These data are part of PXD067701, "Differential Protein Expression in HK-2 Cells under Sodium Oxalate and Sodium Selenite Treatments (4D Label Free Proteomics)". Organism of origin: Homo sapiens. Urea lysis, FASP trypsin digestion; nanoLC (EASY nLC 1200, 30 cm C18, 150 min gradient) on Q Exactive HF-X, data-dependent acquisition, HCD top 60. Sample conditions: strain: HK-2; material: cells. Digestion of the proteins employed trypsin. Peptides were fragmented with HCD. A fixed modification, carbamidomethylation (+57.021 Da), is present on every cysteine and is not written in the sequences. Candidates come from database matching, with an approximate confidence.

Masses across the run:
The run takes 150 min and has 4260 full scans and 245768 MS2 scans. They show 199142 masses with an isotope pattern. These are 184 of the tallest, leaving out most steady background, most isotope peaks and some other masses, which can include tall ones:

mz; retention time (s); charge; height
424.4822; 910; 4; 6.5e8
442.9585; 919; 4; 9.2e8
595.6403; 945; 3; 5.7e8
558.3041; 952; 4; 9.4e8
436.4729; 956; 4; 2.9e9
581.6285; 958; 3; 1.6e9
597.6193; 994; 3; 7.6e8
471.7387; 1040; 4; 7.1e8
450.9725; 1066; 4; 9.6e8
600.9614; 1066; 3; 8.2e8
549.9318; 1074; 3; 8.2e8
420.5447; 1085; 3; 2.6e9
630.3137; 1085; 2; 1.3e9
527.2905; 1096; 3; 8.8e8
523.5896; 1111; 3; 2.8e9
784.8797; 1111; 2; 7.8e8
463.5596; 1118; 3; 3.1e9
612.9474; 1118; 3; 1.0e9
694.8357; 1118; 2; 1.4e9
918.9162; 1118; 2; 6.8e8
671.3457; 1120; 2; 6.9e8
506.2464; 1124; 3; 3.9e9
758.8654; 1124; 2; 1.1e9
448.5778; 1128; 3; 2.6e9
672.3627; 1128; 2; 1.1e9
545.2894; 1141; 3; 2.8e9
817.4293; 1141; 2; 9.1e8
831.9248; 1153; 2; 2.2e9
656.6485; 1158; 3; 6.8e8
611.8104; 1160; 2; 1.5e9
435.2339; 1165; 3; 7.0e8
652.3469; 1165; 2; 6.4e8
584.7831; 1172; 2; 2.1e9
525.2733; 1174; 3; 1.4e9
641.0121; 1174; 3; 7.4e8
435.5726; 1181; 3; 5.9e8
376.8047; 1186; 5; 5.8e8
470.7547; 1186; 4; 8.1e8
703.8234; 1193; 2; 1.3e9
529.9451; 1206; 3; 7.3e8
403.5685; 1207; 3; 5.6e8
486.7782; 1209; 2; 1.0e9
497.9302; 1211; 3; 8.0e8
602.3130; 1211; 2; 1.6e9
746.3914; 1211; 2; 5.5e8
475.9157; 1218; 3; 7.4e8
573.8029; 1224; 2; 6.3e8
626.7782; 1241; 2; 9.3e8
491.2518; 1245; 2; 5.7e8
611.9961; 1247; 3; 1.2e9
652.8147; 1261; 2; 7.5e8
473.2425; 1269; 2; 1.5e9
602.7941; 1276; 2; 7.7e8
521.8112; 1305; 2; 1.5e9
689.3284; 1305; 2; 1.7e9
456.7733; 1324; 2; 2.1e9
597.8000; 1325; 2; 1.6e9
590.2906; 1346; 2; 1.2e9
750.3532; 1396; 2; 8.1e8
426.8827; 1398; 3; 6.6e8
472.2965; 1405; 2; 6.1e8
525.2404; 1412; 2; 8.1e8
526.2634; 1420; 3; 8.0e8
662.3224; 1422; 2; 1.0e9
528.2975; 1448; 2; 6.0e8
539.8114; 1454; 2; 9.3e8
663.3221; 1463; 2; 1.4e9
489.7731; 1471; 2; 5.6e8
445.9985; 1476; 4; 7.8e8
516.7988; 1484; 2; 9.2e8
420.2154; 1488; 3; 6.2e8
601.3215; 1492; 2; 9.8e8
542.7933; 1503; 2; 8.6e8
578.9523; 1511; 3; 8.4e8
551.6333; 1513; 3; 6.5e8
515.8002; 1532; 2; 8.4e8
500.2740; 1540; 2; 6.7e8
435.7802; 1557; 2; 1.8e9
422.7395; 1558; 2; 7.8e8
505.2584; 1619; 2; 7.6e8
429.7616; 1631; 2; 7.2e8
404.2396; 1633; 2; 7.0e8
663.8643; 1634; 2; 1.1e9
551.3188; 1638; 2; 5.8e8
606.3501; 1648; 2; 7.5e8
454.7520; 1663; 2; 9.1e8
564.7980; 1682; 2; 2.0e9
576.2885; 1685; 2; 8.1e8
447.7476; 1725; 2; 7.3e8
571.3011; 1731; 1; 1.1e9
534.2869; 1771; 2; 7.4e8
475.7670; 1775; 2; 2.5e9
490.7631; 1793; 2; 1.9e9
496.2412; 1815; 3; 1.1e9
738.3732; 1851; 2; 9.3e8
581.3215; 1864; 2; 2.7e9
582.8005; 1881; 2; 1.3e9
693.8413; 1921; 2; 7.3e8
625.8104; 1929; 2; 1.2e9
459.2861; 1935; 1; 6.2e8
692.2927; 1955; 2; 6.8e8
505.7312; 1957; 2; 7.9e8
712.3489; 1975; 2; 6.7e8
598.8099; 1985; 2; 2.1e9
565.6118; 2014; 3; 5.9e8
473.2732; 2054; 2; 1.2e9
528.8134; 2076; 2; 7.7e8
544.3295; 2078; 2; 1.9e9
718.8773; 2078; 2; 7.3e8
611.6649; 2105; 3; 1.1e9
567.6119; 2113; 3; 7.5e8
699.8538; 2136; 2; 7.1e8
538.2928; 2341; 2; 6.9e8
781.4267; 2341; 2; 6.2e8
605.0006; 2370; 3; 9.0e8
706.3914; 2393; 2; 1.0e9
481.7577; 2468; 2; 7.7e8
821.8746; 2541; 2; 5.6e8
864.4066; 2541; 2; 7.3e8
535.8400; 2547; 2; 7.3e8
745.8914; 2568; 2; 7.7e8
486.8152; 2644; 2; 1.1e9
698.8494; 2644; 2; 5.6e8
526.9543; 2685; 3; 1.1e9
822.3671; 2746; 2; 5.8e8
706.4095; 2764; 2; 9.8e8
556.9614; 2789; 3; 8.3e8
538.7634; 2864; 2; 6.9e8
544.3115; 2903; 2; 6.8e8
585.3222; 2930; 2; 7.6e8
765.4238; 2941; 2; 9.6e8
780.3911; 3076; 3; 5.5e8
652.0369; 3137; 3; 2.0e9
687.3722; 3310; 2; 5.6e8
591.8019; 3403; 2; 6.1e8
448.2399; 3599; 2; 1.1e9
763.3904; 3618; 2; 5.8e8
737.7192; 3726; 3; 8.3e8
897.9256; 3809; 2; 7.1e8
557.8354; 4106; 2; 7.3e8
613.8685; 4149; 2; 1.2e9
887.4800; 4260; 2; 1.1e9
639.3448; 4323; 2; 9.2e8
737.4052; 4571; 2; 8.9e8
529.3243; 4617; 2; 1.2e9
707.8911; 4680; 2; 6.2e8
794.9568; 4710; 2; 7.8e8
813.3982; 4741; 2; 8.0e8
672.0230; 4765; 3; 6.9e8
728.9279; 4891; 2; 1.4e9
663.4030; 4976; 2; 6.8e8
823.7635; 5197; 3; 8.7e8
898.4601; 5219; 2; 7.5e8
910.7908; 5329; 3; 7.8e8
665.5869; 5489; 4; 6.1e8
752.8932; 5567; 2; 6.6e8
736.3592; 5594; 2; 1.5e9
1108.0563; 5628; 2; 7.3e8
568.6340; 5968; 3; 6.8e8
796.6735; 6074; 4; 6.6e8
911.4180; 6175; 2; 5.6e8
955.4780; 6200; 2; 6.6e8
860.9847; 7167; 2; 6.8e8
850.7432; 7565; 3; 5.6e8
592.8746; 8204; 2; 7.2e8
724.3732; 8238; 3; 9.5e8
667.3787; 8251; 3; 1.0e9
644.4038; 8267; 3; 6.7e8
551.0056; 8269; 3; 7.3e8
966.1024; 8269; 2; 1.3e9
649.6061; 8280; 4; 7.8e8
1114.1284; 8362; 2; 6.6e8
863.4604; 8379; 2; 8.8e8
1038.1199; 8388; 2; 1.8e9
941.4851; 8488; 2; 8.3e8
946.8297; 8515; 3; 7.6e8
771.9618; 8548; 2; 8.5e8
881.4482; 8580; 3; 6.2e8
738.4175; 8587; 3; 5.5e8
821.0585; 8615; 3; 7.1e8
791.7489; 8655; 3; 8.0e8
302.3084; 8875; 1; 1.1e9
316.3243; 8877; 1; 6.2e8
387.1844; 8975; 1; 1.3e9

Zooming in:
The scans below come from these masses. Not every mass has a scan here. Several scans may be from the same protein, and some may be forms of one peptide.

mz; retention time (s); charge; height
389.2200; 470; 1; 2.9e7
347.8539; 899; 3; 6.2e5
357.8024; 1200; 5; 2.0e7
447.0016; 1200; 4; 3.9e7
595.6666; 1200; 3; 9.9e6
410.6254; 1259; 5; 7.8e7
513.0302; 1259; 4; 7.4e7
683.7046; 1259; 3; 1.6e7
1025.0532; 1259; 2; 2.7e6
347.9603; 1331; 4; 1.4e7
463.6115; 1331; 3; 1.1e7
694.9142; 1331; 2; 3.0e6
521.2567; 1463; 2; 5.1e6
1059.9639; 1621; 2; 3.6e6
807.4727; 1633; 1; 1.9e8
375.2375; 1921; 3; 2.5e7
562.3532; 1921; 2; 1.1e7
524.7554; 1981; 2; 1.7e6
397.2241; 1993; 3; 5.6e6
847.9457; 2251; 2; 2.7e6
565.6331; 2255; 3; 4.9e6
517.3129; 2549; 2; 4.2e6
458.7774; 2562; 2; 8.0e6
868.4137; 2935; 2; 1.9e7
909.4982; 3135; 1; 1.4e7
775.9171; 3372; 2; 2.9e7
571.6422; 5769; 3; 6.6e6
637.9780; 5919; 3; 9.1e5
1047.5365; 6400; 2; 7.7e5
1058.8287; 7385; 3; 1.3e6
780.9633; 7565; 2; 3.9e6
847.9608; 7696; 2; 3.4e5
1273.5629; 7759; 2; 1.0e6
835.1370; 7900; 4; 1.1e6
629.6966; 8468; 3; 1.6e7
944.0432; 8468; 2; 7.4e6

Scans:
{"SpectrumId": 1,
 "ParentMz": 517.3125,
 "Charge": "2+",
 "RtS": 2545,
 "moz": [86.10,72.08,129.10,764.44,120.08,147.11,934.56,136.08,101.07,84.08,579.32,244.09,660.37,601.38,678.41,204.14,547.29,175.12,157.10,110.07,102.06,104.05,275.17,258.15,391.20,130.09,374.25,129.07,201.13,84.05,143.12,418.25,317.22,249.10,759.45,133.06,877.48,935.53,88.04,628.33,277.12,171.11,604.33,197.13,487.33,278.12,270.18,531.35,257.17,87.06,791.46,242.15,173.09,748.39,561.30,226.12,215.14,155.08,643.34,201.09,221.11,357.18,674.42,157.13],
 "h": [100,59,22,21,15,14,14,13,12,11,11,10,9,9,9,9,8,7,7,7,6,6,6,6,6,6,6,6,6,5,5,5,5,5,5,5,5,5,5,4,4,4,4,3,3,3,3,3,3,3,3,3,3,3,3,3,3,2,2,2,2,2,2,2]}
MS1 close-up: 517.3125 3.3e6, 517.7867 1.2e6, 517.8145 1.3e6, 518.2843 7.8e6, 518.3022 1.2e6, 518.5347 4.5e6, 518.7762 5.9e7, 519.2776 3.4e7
ID: VGIYNLVQK
Probability: 0.99
Source protein: X-ray repair cross-complementing protein 6 (XRCC6, P12956)
Annotation: y_1 (147.11), y_2 (275.17), y_3 (374.25), y_4 (487.33), y_5 (601.38), y_6 (764.44), y_8 (934.56), b_2 (157.10), b_3 (270.18), b_6 (660.37), b_7 (759.45), y_1-NH3 (130.09), y_2-H2O (257.17), y_2-NH3 (258.15), a_2 (129.10), internal GI-CO (143.12), internal GI (171.11), internal YN (278.12), Imm-V (72.08), Imm-Q-NH3 (84.05), Imm-K-NH3 (84.08), Imm-L/I (86.10), Imm-N (87.06), Imm-Q (101.07), Imm-Y (136.08)

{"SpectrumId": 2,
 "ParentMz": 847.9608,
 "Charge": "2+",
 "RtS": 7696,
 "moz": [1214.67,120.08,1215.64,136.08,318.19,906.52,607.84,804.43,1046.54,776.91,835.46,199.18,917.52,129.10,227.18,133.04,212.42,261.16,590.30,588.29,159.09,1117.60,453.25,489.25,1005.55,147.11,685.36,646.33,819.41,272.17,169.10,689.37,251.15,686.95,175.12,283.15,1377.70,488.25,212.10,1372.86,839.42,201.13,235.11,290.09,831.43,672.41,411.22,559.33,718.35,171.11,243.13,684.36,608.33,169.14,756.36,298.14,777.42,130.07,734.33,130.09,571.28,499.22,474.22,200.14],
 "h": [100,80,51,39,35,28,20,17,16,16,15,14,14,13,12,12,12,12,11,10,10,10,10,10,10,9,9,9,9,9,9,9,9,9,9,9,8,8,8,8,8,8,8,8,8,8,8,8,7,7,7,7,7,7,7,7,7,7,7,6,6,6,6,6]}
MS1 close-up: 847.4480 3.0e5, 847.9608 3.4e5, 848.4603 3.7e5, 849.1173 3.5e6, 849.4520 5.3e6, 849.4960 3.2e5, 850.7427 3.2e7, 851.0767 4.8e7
ID: LGFYPAEITLTWQR
Probability: 0.99
Source protein: HLA class I histocompatibility antigen, B alpha chain (HLA-B, P01889) (or a close relative)
Annotation: y_1 (175.12), y_3 (489.25), y_4 (590.30), y_6 (804.43), y_7 (917.52), y_9 (1117.60), y_10 (1214.67), y_10(2+) (607.84), y_11 (1377.70), y_11(2+) (689.37), b_2 (171.11), b_3 (318.19), precursor-NH3(2+) (839.42), internal EI (243.13), internal PAE (298.14), Imm-F (120.08), Imm-Y (136.08), Imm-W (159.09)

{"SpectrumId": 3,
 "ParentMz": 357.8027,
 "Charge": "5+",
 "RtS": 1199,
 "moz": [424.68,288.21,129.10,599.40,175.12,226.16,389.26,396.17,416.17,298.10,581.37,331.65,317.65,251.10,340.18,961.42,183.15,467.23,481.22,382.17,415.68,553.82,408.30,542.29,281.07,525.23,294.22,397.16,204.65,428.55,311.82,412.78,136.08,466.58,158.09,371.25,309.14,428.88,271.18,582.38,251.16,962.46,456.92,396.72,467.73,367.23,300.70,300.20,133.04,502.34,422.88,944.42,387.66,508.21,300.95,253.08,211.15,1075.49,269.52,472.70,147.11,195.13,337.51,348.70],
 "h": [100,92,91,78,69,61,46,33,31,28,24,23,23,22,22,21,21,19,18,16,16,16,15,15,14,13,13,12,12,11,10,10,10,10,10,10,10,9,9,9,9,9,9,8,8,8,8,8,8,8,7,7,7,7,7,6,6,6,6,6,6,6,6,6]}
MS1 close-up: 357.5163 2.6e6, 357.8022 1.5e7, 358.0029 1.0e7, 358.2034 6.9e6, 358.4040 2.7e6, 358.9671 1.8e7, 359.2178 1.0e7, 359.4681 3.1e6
ID: CHVQHEGLPKPLTLR
Probability: 0.99
Source protein: HLA class I histocompatibility antigen, B alpha chain (HLA-B, P01889) (or a close relative)
Annotation: y_1 (175.12), y_2 (288.21), y_3 (389.26), y_3(2+) (195.13), y_4 (502.34), y_5 (599.40), y_5(2+) (300.20), y_7(2+) (412.78), b_2 (298.10), b_3 (397.16), b_4 (525.23), b_5(2+) (331.65), b_6(2+) (396.17), b_7(2+) (424.68), b_8 (961.42), b_8(2+) (481.22), b_11(3+) (428.55), y_1-NH3 (158.09), y_2-NH3 (271.18), y_3-H2O (371.25), y_5-H2O (581.37), y_10-NH3(2+) (553.82), b_4-NH3 (508.21), b_6-NH3(2+) (387.66), b_7-H2O(2+) (415.68), b_7-NH3(2+) (416.17), b_8-NH3 (944.42), b_8-NH3(2+) (472.70), a_1 (133.04), internal LP-CO (183.15), internal LP (211.15), internal PK (226.16)

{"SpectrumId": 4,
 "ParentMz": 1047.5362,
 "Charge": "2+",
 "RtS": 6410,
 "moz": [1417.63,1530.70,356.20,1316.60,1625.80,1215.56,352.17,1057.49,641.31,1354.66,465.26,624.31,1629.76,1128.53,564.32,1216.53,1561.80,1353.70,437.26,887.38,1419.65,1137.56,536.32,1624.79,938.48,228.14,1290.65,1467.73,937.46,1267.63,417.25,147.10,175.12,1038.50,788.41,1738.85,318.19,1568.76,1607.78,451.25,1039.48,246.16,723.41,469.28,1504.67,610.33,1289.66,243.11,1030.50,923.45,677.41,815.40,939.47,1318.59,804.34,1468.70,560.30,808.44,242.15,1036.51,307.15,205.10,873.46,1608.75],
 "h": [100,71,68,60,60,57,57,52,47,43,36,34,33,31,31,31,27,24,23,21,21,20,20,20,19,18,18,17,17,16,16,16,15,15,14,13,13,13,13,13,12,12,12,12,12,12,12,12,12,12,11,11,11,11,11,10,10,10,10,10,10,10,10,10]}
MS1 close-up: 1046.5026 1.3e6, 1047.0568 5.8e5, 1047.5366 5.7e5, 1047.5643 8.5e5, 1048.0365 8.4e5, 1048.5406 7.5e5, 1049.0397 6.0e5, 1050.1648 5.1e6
ID: FGFIVLTTSAGIMDHEEAR
Probability: 0.99
Source protein: Small ribosomal subunit protein uS8 (RPS15A, P62244)
Annotation: y_1 (175.12), y_2 (246.16), y_5 (641.31), y_7 (887.38), y_9 (1057.49), y_10 (1128.53), y_11 (1215.56), y_12 (1316.60), y_13 (1417.63), y_14 (1530.70), y_15 (1629.76), y_15(2+) (815.40), b_2 (205.10), b_3 (352.17), b_4 (465.26), b_5 (564.32), b_6 (677.41), y_9-H2O (1039.48), a_4 (437.26), a_5 (536.32), precursor-H2O(2+) (1038.50), internal AGI (242.15), internal GFI (318.19), internal GFIV (417.25)

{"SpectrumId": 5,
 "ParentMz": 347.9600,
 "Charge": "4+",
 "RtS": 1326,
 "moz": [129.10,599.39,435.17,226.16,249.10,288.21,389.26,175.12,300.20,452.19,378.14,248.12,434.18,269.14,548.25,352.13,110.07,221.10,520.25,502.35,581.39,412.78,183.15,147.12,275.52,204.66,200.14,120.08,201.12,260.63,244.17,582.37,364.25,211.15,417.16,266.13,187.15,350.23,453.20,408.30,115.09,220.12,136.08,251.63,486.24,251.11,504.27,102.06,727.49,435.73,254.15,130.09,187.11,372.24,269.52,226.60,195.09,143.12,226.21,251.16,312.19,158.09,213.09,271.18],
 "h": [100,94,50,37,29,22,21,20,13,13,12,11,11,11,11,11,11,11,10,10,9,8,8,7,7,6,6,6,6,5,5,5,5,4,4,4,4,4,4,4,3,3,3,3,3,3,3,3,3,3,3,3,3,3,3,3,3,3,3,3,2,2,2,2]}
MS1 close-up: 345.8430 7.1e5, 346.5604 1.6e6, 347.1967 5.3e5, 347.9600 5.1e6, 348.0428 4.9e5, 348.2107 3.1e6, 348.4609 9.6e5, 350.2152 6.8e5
Relative to scan 3, the neutral mass is about 396.17 Da lighter. Recurring here: scan 3's y_1, y_2, y_3, y_4, y_5, y_5(2+) and y_7(2+). Moved by the same mass, divided by the ion's charge: scan 3's b_7(2+) to 226.60 (b_4(2+) here).
ID: QHEGLPKPLTLR
Probability: 0.99
Source protein: HLA class I histocompatibility antigen, B alpha chain (HLA-B, P01889) (or a close relative)
Annotation: y_1 (175.12), y_2 (288.21), y_3 (389.26), y_4 (502.35), y_5 (599.39), y_5(2+) (300.20), y_6 (727.49), y_6(2+) (364.25), y_7(2+) (412.78), y_7(3+) (275.52), b_2 (266.13), b_4 (452.19), b_4(2+) (226.60), y_1-NH3 (158.09), y_2-NH3 (271.18), y_5-H2O (581.39), y_5-NH3 (582.37), b_2-H2O (248.12), b_2-NH3 (249.10), b_3-NH3 (378.14), b_4-H2O (434.18), b_4-NH3 (435.17), b_5-NH3 (548.25), b_8-NH3(2+) (435.73), internal LP-CO (183.15), internal LP (211.15), internal PK (226.16), Imm-E (102.06), Imm-H (110.07)

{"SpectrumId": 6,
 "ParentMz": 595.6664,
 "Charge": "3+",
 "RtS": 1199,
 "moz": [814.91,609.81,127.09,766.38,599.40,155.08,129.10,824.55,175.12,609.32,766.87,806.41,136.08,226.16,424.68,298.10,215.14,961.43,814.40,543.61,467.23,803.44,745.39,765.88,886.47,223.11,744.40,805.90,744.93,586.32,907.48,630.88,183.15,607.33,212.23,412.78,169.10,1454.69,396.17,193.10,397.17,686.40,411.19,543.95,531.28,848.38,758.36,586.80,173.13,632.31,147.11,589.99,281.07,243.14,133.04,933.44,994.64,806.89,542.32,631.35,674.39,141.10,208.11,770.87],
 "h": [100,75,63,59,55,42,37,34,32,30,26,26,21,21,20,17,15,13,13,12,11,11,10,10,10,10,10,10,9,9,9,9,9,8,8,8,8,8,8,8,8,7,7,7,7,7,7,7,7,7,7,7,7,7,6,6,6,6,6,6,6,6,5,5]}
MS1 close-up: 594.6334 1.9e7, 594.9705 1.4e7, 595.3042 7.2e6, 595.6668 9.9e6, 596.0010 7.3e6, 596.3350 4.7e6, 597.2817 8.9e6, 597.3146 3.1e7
The same neutral mass as scan 3, at another charge and at about the same time. The peaks in common include scan 3's b_2, b_3, b_6(2+), b_7(2+), b_8, y_1, y_5 and y_7(2+).
ID: CHVQHEGLPKPLTLR
Probability: 0.99
Source protein: HLA class I histocompatibility antigen, B alpha chain (HLA-B, P01889) (or a close relative)
Annotation: y_1 (175.12), y_5 (599.40), y_7 (824.55), y_7(2+) (412.78), y_9 (994.64), y_11(2+) (630.88), y_14(3+) (542.32), b_2 (298.10), b_3 (397.17), b_6(2+) (396.17), b_7(2+) (424.68), b_8 (961.43), y_12-NH3(2+) (686.40), a_1 (133.04), a_8 (933.44), precursor-NH3(3+) (589.99)

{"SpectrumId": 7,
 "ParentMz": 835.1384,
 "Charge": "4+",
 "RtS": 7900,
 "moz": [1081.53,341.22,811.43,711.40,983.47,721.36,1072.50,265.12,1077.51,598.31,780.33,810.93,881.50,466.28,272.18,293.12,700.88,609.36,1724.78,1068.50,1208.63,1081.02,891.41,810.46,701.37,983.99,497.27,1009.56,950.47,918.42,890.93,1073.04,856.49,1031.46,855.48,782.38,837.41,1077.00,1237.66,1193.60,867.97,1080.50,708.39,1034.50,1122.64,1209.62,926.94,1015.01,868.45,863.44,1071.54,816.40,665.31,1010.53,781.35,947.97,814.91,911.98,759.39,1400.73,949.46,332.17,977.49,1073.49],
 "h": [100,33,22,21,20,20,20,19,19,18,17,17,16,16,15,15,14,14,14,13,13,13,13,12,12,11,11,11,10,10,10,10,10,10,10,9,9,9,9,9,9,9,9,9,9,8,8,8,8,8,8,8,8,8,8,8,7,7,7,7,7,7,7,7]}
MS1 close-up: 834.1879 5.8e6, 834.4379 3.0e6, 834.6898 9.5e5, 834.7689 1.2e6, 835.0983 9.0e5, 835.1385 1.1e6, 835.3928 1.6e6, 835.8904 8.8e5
ID: YEPFSFADDIGSNNCGYYDLQAVLTHQGR
Probability: 0.90
Source protein: Ubiquitin carboxyl-terminal hydrolase 14 (USP14, P54578)
Annotation: y_4 (497.27), y_5 (598.31), y_6 (711.40), y_7 (810.46), y_8 (881.50), y_9 (1009.56), y_10 (1122.64), y_11 (1237.66), y_12 (1400.73), y_14(2+) (810.93), y_15(2+) (890.93), y_19(2+) (1077.00), b_2 (293.12), y_19-NH3(2+) (1068.50), a_2 (265.12), y_14(2+) M+1 (811.43)

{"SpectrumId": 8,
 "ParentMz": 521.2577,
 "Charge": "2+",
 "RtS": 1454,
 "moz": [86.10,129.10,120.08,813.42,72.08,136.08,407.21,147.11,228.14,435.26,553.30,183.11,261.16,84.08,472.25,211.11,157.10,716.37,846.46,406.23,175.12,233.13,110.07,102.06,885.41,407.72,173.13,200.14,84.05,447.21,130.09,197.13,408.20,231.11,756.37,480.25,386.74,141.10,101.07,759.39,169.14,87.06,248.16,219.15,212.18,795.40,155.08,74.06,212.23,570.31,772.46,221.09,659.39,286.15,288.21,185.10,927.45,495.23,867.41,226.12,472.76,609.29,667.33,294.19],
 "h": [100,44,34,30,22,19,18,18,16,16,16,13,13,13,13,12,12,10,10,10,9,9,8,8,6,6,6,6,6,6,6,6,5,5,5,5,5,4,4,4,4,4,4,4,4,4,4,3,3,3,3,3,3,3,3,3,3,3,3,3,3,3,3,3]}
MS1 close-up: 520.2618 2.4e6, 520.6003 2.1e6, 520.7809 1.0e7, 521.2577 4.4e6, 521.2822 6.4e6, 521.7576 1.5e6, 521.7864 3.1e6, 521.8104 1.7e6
ID: GVEFETTMK
Probability: 0.90
Source protein: Ubiquitin carboxyl-terminal hydrolase 14 (USP14, P54578)
Annotation: y_1 (147.11), y_4 (480.25), y_5 (609.29), y_6 (756.37), y_7 (885.41), b_2 (157.10), b_3 (286.15), y_1-NH3 (130.09), y_7-H2O (867.41), a_2 (129.10), Imm-V (72.08), Imm-T (74.06), Imm-E-H2O (84.05), Imm-K-NH3 (84.08), Imm-E (102.06), Imm-F (120.08)

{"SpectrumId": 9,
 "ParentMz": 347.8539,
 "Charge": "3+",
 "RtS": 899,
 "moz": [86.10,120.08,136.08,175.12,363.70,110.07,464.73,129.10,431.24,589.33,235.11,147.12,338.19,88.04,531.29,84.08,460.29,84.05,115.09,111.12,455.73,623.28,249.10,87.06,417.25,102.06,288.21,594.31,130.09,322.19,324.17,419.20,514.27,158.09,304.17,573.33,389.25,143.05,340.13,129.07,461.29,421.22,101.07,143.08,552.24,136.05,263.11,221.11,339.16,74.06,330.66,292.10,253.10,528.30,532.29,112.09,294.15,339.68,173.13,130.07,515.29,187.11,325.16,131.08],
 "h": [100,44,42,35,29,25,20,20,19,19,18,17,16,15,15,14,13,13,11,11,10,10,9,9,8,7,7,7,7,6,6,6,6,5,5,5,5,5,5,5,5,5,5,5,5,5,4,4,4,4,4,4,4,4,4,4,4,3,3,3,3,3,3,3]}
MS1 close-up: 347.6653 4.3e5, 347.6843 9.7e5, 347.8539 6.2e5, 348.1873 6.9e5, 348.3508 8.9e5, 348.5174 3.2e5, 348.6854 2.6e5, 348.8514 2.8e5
ID: ISDHEATLR
Probability: 0.50
Could also be: LSDHEATLR (confidence 0.50)
Source protein: HLA class I histocompatibility antigen, B alpha chain (HLA-B, P01889) (or a close relative)
Annotation under the best match: y_1 (175.12), y_2 (288.21), y_3 (389.25), y_4 (460.29), y_5 (589.33), y_6(2+) (363.70), y_7(2+) (421.22), y_8(2+) (464.73), y_1-NH3 (158.09), y_8-H2O(2+) (455.73), a_2 (173.13), internal SDH (340.13), Imm-T (74.06), Imm-E-H2O (84.05), Imm-L/I (86.10), Imm-D (88.04), Imm-E (102.06), Imm-H (110.07), Imm-R-NH3 (112.09)

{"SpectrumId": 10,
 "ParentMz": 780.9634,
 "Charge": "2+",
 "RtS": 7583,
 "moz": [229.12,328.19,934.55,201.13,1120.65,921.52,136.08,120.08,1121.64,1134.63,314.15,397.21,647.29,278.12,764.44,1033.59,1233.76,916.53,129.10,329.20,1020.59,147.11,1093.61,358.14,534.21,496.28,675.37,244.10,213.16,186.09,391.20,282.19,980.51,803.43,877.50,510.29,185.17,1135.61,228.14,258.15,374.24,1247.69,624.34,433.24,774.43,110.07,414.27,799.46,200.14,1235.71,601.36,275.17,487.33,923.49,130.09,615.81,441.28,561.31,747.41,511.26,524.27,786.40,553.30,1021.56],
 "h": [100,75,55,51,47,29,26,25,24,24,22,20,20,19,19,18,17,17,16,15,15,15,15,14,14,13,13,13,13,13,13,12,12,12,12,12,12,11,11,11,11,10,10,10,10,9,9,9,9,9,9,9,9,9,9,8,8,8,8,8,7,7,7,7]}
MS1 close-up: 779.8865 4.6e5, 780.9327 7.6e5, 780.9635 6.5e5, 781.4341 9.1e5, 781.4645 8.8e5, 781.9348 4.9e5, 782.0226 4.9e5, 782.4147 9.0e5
Relative to scan 1, the neutral mass is about 527.30 Da heavier. Shared peaks include scan 1's y_1, y_2, y_3, y_4, y_5, y_6 and y_8.
ID: DIVISVGIYNLVQK
Probability: 0.99
Source protein: X-ray repair cross-complementing protein 6 (XRCC6, P12956)
Annotation: y_1 (147.11), y_2 (275.17), y_3 (374.24), y_4 (487.33), y_5 (601.36), y_6 (764.44), y_7 (877.50), y_8 (934.55), y_9 (1033.59), y_10 (1120.65), b_2 (229.12), b_3 (328.19), b_4 (441.28), y_1-H2O (129.10), y_1-NH3 (130.09), y_2-NH3 (258.15), y_6-NH3 (747.41), b_5-H2O (510.29), a_2 (201.13), internal IV-CO (185.17), internal NL-CO (200.14), internal IV (213.16), internal NL (228.14), internal YN (278.12), internal IYN (391.20), Imm-Y (136.08)

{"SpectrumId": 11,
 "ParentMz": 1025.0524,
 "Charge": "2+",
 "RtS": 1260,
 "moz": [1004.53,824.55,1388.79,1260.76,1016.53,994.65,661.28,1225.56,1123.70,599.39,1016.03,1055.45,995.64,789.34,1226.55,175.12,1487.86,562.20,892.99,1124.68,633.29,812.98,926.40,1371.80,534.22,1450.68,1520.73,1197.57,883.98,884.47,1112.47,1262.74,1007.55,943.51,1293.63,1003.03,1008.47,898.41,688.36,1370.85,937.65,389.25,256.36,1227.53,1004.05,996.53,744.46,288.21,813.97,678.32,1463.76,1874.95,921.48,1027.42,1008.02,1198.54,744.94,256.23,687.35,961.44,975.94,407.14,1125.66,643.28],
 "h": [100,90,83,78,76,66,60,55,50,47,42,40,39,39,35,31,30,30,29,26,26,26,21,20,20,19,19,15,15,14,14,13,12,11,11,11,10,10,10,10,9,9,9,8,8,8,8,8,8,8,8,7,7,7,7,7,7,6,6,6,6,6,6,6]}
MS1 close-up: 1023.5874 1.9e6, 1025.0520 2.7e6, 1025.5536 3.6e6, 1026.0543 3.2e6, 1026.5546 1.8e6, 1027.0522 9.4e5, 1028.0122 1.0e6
Against scan 6, this peptide measures about 264.11 Da heavier. The peaks in common include that scan's y_1, y_5, y_7 and y_9. Shifted by that mass: that scan's b_2 to 562.20 (b_4 here), b_3 to 661.28 (b_5 here), b_8 to 1225.56 (b_10 here).
ID: YTCHVQHEGLPKPLTLR
Probability: 0.99
Source protein: HLA class I histocompatibility antigen, B alpha chain (HLA-B, P01889) (or a close relative)
Annotation: y_1 (175.12), y_2 (288.21), y_3 (389.25), y_5 (599.39), y_7 (824.55), y_9 (994.65), y_10 (1123.70), y_11 (1260.76), y_14(2+) (812.98), y_15(2+) (892.99), y_16(2+) (943.51), b_4 (562.20), b_5 (661.28), b_6 (789.34), b_7 (926.40), b_8 (1055.45), b_9 (1112.47), b_10 (1225.56), b_12 (1450.68), b_16 (1874.95), y_12-NH3 (1371.80), y_15-H2O(2+) (883.98), y_15-NH3(2+) (884.47), b_3-H2O (407.14), b_5-H2O (643.28), a_4 (534.22), a_5 (633.29), a_7 (898.41), precursor-H2O(2+) (1016.03), precursor-NH3(2+) (1016.53)

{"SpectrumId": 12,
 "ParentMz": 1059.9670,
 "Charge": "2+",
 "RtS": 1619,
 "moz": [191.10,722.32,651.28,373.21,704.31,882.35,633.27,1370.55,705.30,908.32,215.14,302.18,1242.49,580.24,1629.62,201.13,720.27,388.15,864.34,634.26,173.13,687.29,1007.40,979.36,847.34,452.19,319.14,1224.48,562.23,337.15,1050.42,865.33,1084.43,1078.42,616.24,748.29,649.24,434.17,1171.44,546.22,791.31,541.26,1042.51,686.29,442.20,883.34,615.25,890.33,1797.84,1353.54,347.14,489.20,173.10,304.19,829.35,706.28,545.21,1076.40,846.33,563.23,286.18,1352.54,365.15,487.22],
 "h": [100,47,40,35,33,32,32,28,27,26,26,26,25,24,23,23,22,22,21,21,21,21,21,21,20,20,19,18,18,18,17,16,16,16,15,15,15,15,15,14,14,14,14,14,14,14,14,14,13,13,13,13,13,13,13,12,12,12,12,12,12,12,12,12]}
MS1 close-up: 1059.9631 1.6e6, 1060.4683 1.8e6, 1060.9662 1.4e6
ID: GGSYSQAACSDSAQGSDVSLTA
Probability: 0.99
Source protein: HLA class I histocompatibility antigen, B alpha chain (HLA-B, P01889)
Annotation: y_2 (191.10), y_3 (304.19), b_4 (365.15), b_5 (452.19), b_6 (580.24), b_7 (651.28), b_8 (722.32), b_9 (882.35), b_11 (1084.43), b_12 (1171.44), b_13 (1242.49), b_14 (1370.55), b_17 (1629.62), y_2-H2O (173.10), y_3-H2O (286.18), y_4-H2O (373.21), b_4-H2O (347.14), b_5-H2O (434.17), b_6-H2O (562.23), b_6-NH3 (563.23), b_7-H2O (633.27), b_7-NH3 (634.26), b_8-H2O (704.31), b_8-NH3 (705.30), b_9-H2O (864.34), b_9-NH3 (865.33), b_13-H2O (1224.48), b_14-H2O (1352.54), b_14-NH3 (1353.54), a_4 (337.15), internal SL-CO (173.13), internal SL (201.13), internal LT (215.14), internal QGSD (388.15)

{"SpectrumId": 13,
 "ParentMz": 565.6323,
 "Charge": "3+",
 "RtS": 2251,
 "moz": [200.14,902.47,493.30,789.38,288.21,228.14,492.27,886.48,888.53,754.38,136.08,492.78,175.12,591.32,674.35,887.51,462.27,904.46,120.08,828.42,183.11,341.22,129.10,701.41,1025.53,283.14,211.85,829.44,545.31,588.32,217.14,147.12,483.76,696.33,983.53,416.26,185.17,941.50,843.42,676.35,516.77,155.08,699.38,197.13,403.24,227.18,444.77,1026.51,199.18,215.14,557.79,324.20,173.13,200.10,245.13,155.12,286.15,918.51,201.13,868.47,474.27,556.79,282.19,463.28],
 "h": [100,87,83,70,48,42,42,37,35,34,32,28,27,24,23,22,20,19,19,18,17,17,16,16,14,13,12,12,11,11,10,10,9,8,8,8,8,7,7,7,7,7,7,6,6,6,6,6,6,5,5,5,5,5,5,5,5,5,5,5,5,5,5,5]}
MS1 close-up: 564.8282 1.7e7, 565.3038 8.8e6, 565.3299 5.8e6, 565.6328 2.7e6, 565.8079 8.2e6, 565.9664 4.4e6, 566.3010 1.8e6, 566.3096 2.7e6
ID: KQAELEEIYESSIR
Probability: 0.99
Source protein: Adhesion G protein-coupled receptor E5 (ADGRE5, P48960)
Annotation: y_1 (175.12), y_2 (288.21), y_4 (462.27), y_5 (591.32), y_6 (754.38), b_6 (699.38), b_7 (828.42), b_8 (941.50), b_2-H2O(2+) (120.08), Imm-Y (136.08)
Likely co-fragmented peptide: FPGQLNADLR [z=2] - b_2 (245.13), y_3 (403.24), y_4 (474.27), y_5 (588.32), y_6 (701.41), y_8 (886.48)

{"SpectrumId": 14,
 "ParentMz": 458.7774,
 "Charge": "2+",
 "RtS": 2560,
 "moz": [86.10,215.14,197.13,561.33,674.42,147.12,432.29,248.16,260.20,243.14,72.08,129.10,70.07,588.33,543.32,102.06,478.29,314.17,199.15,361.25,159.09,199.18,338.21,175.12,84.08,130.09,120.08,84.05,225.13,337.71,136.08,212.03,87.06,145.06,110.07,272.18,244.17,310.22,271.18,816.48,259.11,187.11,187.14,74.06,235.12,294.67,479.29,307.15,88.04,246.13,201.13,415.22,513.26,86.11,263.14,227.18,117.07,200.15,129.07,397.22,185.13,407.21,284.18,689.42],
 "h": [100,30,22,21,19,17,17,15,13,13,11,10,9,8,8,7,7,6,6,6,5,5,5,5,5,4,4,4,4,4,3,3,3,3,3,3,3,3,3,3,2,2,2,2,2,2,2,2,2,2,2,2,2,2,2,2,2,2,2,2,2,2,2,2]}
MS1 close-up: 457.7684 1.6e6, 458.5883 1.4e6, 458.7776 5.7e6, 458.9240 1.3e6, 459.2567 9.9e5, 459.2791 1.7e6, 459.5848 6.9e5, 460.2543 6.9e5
ID: ELLEALTK
Probability: 0.99
Source protein: X-ray repair cross-complementing protein 6 (XRCC6, P12956)
Annotation: y_1 (147.12), y_2 (248.16), y_3 (361.25), y_4 (432.29), y_5 (561.33), y_6 (674.42), y_6(2+) (337.71), b_2 (243.14), y_1-H2O (129.10), y_1-NH3 (130.09), y_5-H2O (543.32), b_2-H2O (225.13), b_3-H2O (338.21), a_1 (102.06), a_2 (215.14), internal AL (185.13), internal LL-CO (199.18), internal LL (227.18), internal LEA (314.17), internal EALT (415.22), Imm-T (74.06), Imm-E-H2O (84.05), Imm-K-NH3 (84.08), Imm-L/I (86.10)

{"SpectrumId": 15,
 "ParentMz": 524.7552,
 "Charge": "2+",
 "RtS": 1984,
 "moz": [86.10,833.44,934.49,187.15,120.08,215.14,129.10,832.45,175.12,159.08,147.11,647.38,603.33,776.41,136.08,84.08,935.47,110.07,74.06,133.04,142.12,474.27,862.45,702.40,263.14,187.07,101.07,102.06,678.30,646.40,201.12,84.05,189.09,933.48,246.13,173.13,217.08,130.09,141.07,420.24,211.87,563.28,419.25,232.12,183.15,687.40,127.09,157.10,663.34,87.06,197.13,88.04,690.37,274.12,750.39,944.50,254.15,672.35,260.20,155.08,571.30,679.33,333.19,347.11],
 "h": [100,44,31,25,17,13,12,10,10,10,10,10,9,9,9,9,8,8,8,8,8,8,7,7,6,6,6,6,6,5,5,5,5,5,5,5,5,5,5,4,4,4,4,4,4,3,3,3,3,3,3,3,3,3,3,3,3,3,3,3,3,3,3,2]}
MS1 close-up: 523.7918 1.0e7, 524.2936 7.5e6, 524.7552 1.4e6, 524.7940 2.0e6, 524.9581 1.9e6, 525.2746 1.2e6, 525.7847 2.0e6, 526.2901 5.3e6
ID: GECVEWLR
Probability: 0.65
Source protein: HLA class I histocompatibility antigen, B alpha chain (HLA-B, P01889), if the peptide is right
Annotation: y_1 (175.12), y_4 (603.33), y_5 (702.40), b_2 (187.07), b_3 (347.11), a_2 (159.08), Imm-E-H2O (84.05), Imm-L/I (86.10), Imm-E (102.06), Imm-C(cam) (133.04)

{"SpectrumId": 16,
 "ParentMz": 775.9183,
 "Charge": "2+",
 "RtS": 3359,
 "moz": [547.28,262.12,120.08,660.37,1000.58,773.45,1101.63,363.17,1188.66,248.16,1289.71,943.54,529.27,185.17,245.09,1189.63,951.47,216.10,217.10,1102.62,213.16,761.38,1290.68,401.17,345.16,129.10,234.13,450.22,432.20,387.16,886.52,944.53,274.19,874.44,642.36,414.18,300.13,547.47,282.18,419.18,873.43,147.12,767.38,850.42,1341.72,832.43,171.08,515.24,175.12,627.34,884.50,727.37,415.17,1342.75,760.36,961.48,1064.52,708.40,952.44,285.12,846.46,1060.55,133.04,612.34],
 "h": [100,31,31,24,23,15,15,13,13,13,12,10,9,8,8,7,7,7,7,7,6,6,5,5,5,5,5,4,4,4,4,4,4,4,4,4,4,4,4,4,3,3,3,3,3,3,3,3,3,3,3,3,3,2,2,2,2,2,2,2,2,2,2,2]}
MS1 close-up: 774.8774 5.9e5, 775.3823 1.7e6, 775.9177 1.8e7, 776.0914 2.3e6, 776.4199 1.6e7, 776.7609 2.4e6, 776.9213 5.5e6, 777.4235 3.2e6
ID: FNTSTGGLLLPSDTK
Probability: 0.99
Source protein: X-ray repair cross-complementing protein 6 (XRCC6, P12956)
Annotation: y_1 (147.12), y_2 (248.16), y_4 (450.22), y_5 (547.28), y_6 (660.37), y_7 (773.45), y_8 (886.52), y_10 (1000.58), y_11 (1101.63), y_12 (1188.66), y_13 (1289.71), b_2 (262.12), b_3 (363.17), y_1-H2O (129.10), y_5-H2O (529.27), y_6-H2O (642.36), b_2-NH3 (245.09), b_3-H2O (345.16), b_4-H2O (432.20), b_8-H2O (760.36), b_9-NH3 (874.44), a_2 (234.13), internal NT (216.10), internal PSDT (401.17), Imm-F (120.08)

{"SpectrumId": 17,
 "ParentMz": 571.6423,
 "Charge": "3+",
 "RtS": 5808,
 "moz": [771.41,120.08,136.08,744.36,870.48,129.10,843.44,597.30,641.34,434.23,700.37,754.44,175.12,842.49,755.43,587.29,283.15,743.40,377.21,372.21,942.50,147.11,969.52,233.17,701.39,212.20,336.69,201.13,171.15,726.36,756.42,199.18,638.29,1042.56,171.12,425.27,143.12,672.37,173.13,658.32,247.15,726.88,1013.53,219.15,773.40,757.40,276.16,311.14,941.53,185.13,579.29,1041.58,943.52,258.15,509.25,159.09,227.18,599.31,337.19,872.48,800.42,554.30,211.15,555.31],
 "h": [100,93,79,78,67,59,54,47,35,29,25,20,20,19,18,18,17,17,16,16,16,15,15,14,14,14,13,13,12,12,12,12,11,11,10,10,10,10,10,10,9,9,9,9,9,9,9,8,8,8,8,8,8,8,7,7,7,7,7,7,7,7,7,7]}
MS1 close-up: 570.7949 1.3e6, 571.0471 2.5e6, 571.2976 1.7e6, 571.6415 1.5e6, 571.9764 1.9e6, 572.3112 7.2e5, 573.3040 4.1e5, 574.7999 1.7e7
ID: SDRDLLAVVFYGTEK
Probability: 0.99
Source protein: X-ray repair cross-complementing protein 6 (XRCC6, P12956)
Annotation: y_1 (147.11), y_2 (276.16), y_3 (377.21), y_4 (434.23), y_5 (597.30), y_6 (744.36), y_7 (843.44), y_8 (942.50), y_9 (1013.53), b_5 (587.29), b_6 (700.37), b_7 (771.41), b_8 (870.48), y_1-H2O (129.10), y_2-H2O (258.15), y_5-H2O (579.29), y_6-H2O (726.36), y_10-NH3(2+) (555.31), internal AV-CO (143.12), internal AV (171.12), internal LA (185.13), internal LL-CO (199.18), internal VF-CO (219.15), internal LL (227.18), internal VF (247.15), internal FY (311.14), Imm-F (120.08), Imm-Y (136.08)

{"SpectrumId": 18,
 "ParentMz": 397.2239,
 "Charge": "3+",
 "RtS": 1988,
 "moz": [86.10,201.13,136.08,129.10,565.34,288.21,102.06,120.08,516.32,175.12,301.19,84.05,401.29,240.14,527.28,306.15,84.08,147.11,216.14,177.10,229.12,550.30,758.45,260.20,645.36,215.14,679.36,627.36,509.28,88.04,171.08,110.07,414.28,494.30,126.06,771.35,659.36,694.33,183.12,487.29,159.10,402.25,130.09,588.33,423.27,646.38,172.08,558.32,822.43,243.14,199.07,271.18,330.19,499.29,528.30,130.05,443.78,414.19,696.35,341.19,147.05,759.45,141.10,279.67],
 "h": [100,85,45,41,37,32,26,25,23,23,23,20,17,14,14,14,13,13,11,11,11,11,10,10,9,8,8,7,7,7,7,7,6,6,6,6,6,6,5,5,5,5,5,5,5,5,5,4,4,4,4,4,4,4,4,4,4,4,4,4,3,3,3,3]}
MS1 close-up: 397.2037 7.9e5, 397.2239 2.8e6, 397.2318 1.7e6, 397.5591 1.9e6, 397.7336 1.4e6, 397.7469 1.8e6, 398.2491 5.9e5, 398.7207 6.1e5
ID: ESSKLEDLLR
Probability: 0.99
Source protein: X-ray repair cross-complementing protein 6 (XRCC6, P12956)
Annotation: y_1 (175.12), y_2 (288.21), y_3 (401.29), y_4 (516.32), y_5 (645.36), y_6 (758.45), y_7(2+) (443.78), y_8(2+) (487.29), y_2-NH3 (271.18), y_4-NH3 (499.29), y_5-H2O (627.36), b_2-H2O (199.07), b_5-H2O (527.28), b_7-H2O (771.35), a_1 (102.06), Imm-E-H2O (84.05), Imm-K-NH3 (84.08), Imm-L/I (86.10), Imm-D (88.04)

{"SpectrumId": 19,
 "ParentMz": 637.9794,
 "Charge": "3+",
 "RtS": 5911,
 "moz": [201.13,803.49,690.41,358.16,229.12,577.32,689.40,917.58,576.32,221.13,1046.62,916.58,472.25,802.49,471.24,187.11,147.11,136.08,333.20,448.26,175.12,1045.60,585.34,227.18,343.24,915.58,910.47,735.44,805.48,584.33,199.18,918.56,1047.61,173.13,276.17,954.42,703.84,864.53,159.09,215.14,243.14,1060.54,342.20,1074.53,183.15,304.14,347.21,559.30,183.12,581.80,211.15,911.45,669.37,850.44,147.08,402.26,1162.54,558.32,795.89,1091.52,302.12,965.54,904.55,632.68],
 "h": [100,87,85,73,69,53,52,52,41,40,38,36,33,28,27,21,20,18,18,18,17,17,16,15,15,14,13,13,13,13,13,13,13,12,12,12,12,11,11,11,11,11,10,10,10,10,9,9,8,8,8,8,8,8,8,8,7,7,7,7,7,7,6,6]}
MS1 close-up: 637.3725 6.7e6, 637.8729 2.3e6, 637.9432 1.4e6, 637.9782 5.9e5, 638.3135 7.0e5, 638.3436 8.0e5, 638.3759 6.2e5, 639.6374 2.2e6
ID: SSFAILMAHYDVEDWK
Probability: 0.65
Source protein: Adhesion G protein-coupled receptor E5 (ADGRE5, P48960), if the peptide is right
Annotation: y_1 (147.11), y_2 (333.20), y_9 (1162.54), y_11(2+) (703.84), y_13(2+) (795.89), b_3-H2O (304.14), a_2 (147.08), Imm-Y (136.08), Imm-W (159.09)

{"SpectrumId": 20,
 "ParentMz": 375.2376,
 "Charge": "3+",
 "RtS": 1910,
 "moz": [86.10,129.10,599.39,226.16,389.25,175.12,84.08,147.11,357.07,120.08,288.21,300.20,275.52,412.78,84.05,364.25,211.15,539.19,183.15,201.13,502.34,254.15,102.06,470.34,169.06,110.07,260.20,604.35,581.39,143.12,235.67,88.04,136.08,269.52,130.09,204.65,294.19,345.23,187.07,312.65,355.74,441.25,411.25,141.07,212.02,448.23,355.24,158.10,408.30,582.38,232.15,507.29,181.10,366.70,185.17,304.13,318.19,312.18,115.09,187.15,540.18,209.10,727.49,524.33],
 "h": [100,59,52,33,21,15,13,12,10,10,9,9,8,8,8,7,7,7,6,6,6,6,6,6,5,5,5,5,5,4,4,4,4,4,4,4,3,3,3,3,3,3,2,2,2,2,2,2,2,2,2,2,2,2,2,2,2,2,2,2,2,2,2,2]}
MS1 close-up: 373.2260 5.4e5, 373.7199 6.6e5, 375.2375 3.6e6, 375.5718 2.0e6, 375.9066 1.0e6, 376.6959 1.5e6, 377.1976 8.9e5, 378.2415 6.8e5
Compared with scan 5, this peptide measures about 265.12 Da lighter. The peaks in common include scan 5's y_3, y_4, y_5, y_5(2+), y_6, y_6(2+), y_7(2+) and y_7(3+). Shifted by that mass: that scan's b_4 to 187.07 (b_2 here).
ID: EGLPKPLTLR
Probability: 0.99
Source protein: HLA class I histocompatibility antigen, B alpha chain (HLA-B, P01889) (or a close relative)
Annotation: y_1 (175.12), y_2 (288.21), y_3 (389.25), y_4 (502.34), y_5 (599.39), y_5(2+) (300.20), y_6 (727.49), y_6(2+) (364.25), y_7(2+) (412.78), y_7(3+) (275.52), b_2 (187.07), y_1-NH3 (158.10), y_5-H2O (581.39), y_6-H2O(2+) (355.24), y_6-NH3(2+) (355.74), b_2-H2O (169.06), b_5-H2O(2+) (254.15), b_6-H2O (604.35), a_1 (102.06), internal LP-CO (183.15), internal LP (211.15), internal PK (226.16), Imm-E-H2O (84.05), Imm-K-NH3 (84.08), Imm-L/I (86.10)

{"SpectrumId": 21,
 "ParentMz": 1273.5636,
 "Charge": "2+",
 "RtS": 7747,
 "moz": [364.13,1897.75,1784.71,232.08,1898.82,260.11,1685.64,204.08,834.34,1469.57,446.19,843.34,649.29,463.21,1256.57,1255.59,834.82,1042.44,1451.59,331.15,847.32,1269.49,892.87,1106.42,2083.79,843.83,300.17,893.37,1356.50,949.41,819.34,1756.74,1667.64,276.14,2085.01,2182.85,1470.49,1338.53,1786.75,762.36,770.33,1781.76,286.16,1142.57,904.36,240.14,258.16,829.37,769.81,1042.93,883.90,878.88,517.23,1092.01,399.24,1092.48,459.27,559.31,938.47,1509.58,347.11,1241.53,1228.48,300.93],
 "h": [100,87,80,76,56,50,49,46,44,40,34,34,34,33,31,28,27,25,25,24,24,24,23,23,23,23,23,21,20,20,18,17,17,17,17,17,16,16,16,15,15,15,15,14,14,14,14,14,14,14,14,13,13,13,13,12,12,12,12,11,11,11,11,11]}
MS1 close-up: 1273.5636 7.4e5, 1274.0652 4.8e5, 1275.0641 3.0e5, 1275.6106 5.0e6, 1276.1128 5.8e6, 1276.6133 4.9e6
ID: FQDMMGHGSDYSLSEVLWVCAN
Probability: 0.99
Source protein: X-ray repair cross-complementing protein 6 (XRCC6, P12956)
Annotation: y_3 (364.13), y_4 (463.21), y_5 (649.29), y_6 (762.36), b_2 (276.14), b_7 (847.32), b_8 (904.36), b_10 (1106.42), b_11 (1269.49), b_12 (1356.50), b_13 (1469.57), b_15 (1685.64), b_15(2+) (843.34), b_16 (1784.71), b_16(2+) (892.87), b_17(2+) (949.41), b_18(2+) (1042.44), y_3-NH3 (347.11), b_13-H2O (1451.59), b_14-H2O(2+) (769.81), b_15-H2O (1667.64), b_15-H2O(2+) (834.34), b_15-NH3(2+) (834.82), a_16 (1756.74), internal CA (232.08), internal WV-CO (258.16), internal VC (260.11), internal WV (286.16), internal VLW (399.24), internal WVC (446.19)

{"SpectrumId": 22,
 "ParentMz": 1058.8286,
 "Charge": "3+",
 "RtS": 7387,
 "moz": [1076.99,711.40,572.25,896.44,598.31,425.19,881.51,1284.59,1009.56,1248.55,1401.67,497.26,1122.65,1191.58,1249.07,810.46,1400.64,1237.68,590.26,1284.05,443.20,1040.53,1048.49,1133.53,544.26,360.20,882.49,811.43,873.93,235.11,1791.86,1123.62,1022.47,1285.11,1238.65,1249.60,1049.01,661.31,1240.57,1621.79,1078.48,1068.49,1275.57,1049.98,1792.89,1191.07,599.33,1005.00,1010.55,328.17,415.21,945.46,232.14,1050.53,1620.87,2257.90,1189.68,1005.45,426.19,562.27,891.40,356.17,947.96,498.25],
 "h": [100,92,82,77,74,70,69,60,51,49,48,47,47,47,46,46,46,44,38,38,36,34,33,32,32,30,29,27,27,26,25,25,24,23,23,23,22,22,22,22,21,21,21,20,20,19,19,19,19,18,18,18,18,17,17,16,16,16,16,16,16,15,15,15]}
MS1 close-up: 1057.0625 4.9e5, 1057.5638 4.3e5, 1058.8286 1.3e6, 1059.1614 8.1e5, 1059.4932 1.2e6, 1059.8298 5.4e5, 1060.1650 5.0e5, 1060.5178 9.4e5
Compared with scan 7, this peptide measures about 163.06 Da lighter. The peaks in common include that scan's y_5, y_6, y_7, y_8, y_9, y_10, y_11 and y_19(2+).
ID: EPFSFADDIGSNNCGYYDLQAVLTHQGR
Probability: 0.99
Source protein: Ubiquitin carboxyl-terminal hydrolase 14 (USP14, P54578)
Annotation: y_2 (232.14), y_3 (360.20), y_4 (497.26), y_5 (598.31), y_6 (711.40), y_7 (810.46), y_8 (881.51), y_9 (1009.56), y_10 (1122.65), y_11 (1237.68), y_16(2+) (947.96), y_18(2+) (1048.49), y_19(2+) (1076.99), y_20(2+) (1133.53), y_21(2+) (1191.07), y_22(2+) (1248.55), b_9 (1022.47), y_19-NH3(2+) (1068.49), y_23-NH3(2+) (1275.57), b_4-H2O (443.20), b_5-H2O (590.26), b_6-H2O (661.31)

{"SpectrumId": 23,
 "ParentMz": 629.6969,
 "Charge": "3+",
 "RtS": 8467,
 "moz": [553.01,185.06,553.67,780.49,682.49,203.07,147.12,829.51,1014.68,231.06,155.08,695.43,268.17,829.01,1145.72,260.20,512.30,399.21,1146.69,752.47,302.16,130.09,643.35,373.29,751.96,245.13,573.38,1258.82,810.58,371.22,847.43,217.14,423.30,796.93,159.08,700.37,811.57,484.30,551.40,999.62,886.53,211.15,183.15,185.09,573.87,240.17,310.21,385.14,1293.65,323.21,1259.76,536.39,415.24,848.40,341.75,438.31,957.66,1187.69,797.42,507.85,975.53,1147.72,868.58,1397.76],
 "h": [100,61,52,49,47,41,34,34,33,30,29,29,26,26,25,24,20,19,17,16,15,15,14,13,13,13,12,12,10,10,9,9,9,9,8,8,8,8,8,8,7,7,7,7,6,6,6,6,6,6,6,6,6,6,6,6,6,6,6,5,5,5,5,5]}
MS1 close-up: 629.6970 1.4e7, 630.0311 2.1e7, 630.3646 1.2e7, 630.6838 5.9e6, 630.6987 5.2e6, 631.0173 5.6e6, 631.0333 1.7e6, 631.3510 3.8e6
ID: DDPGLMLMGFKPLVLLK
Probability: 0.99
Source protein: X-ray repair cross-complementing protein 6 (XRCC6, P12956)
Annotation: y_1 (147.12), y_2 (260.20), y_3 (373.29), y_6 (682.49), y_6(2+) (341.75), y_7 (810.58), y_8 (957.66), y_9 (1014.68), y_9(2+) (507.85), y_10 (1145.72), y_10(2+) (573.38), y_11 (1258.82), y_12(2+) (695.43), y_13(2+) (751.96), y_14(2+) (780.49), y_15(2+) (829.01), y_15(3+) (553.01), y_16(2+) (886.53), b_2 (231.06), b_4 (385.14), y_1-NH3 (130.09), a_2 (203.07), internal PGL (268.17), internal GLM (302.16), internal PLV (310.21), internal GLML (415.24), internal PLVL (423.30), internal KPLV (438.31), internal PGLML (512.30), internal PLVLL (536.39), y_15(2+) M+1 (829.51)

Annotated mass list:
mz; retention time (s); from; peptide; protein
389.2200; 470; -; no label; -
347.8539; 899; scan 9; ISDHEATLR (I or L uncertain); HLA-B (or a close relative)
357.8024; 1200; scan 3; CHVQHEGLPKPLTLR; HLA-B (or a close relative)
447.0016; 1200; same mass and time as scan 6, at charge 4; CHVQHEGLPKPLTLR; HLA-B (or a close relative)
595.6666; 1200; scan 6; CHVQHEGLPKPLTLR; HLA-B (or a close relative)
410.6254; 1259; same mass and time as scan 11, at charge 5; YTCHVQHEGLPKPLTLR; HLA-B (or a close relative)
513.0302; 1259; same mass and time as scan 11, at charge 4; YTCHVQHEGLPKPLTLR; HLA-B (or a close relative)
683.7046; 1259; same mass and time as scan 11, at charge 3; YTCHVQHEGLPKPLTLR; HLA-B (or a close relative)
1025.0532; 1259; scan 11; YTCHVQHEGLPKPLTLR; HLA-B (or a close relative)
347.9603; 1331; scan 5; QHEGLPKPLTLR; HLA-B (or a close relative)
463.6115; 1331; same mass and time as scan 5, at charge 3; QHEGLPKPLTLR; HLA-B (or a close relative)
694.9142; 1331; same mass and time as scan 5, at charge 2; QHEGLPKPLTLR; HLA-B (or a close relative)
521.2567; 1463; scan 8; GVEFETTMK; USP14
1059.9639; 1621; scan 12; GGSYSQAACSDSAQGSDVSLTA; HLA-B
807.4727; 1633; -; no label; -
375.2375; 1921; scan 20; EGLPKPLTLR; HLA-B (or a close relative)
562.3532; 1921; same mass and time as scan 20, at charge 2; EGLPKPLTLR; HLA-B (or a close relative)
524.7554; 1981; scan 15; GECVEWLR (uncertain); HLA-B, if the peptide is right
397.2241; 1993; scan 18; ESSKLEDLLR; XRCC6
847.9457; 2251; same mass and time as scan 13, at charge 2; KQAELEEIYESSIR; ADGRE5
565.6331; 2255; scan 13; KQAELEEIYESSIR; ADGRE5
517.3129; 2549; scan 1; VGIYNLVQK; XRCC6
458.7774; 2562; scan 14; ELLEALTK; XRCC6
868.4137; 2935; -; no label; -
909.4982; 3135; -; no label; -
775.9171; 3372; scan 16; FNTSTGGLLLPSDTK; XRCC6
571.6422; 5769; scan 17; SDRDLLAVVFYGTEK; XRCC6
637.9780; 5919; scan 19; SSFAILMAHYDVEDWK (uncertain); ADGRE5, if the peptide is right
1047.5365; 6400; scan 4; FGFIVLTTSAGIMDHEEAR; RPS15A
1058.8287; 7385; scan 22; EPFSFADDIGSNNCGYYDLQAVLTHQGR; USP14
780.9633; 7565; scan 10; DIVISVGIYNLVQK; XRCC6
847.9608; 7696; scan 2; LGFYPAEITLTWQR; HLA-B (or a close relative)
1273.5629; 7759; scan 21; FQDMMGHGSDYSLSEVLWVCAN; XRCC6
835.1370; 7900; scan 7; YEPFSFADDIGSNNCGYYDLQAVLTHQGR; USP14
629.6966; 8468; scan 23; DDPGLMLMGFKPLVLLK; XRCC6
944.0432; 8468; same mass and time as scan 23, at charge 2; DDPGLMLMGFKPLVLLK; XRCC6

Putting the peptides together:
- Scans 1, 10, 14, 16, 17, 18, 21 and 23: 8 peptides of X-ray repair cross-complementing protein 6 (XRCC6, P12956). These scans cover residues 78-92, 131-152, 235-244, 266-279, 303-317, 341-357 and 598-605 of its 609 residues.
- Scans 2, 3, 5, 6, 9, 11, 12 and 20: 7 peptides of HLA class I histocompatibility antigen, B alpha chain (HLA-B, P01889). These scans cover residues 218-226, 230-243, 281-297 and 341-362 of its 362 residues. 6 of the peptides could also come from a close relative. Scan 15 may belong here too.
- Scans 7, 8 and 22: 3 peptides of Ubiquitin carboxyl-terminal hydrolase 14 (USP14, P54578). These scans cover residues 248-256 and 401-429 of its 494 residues.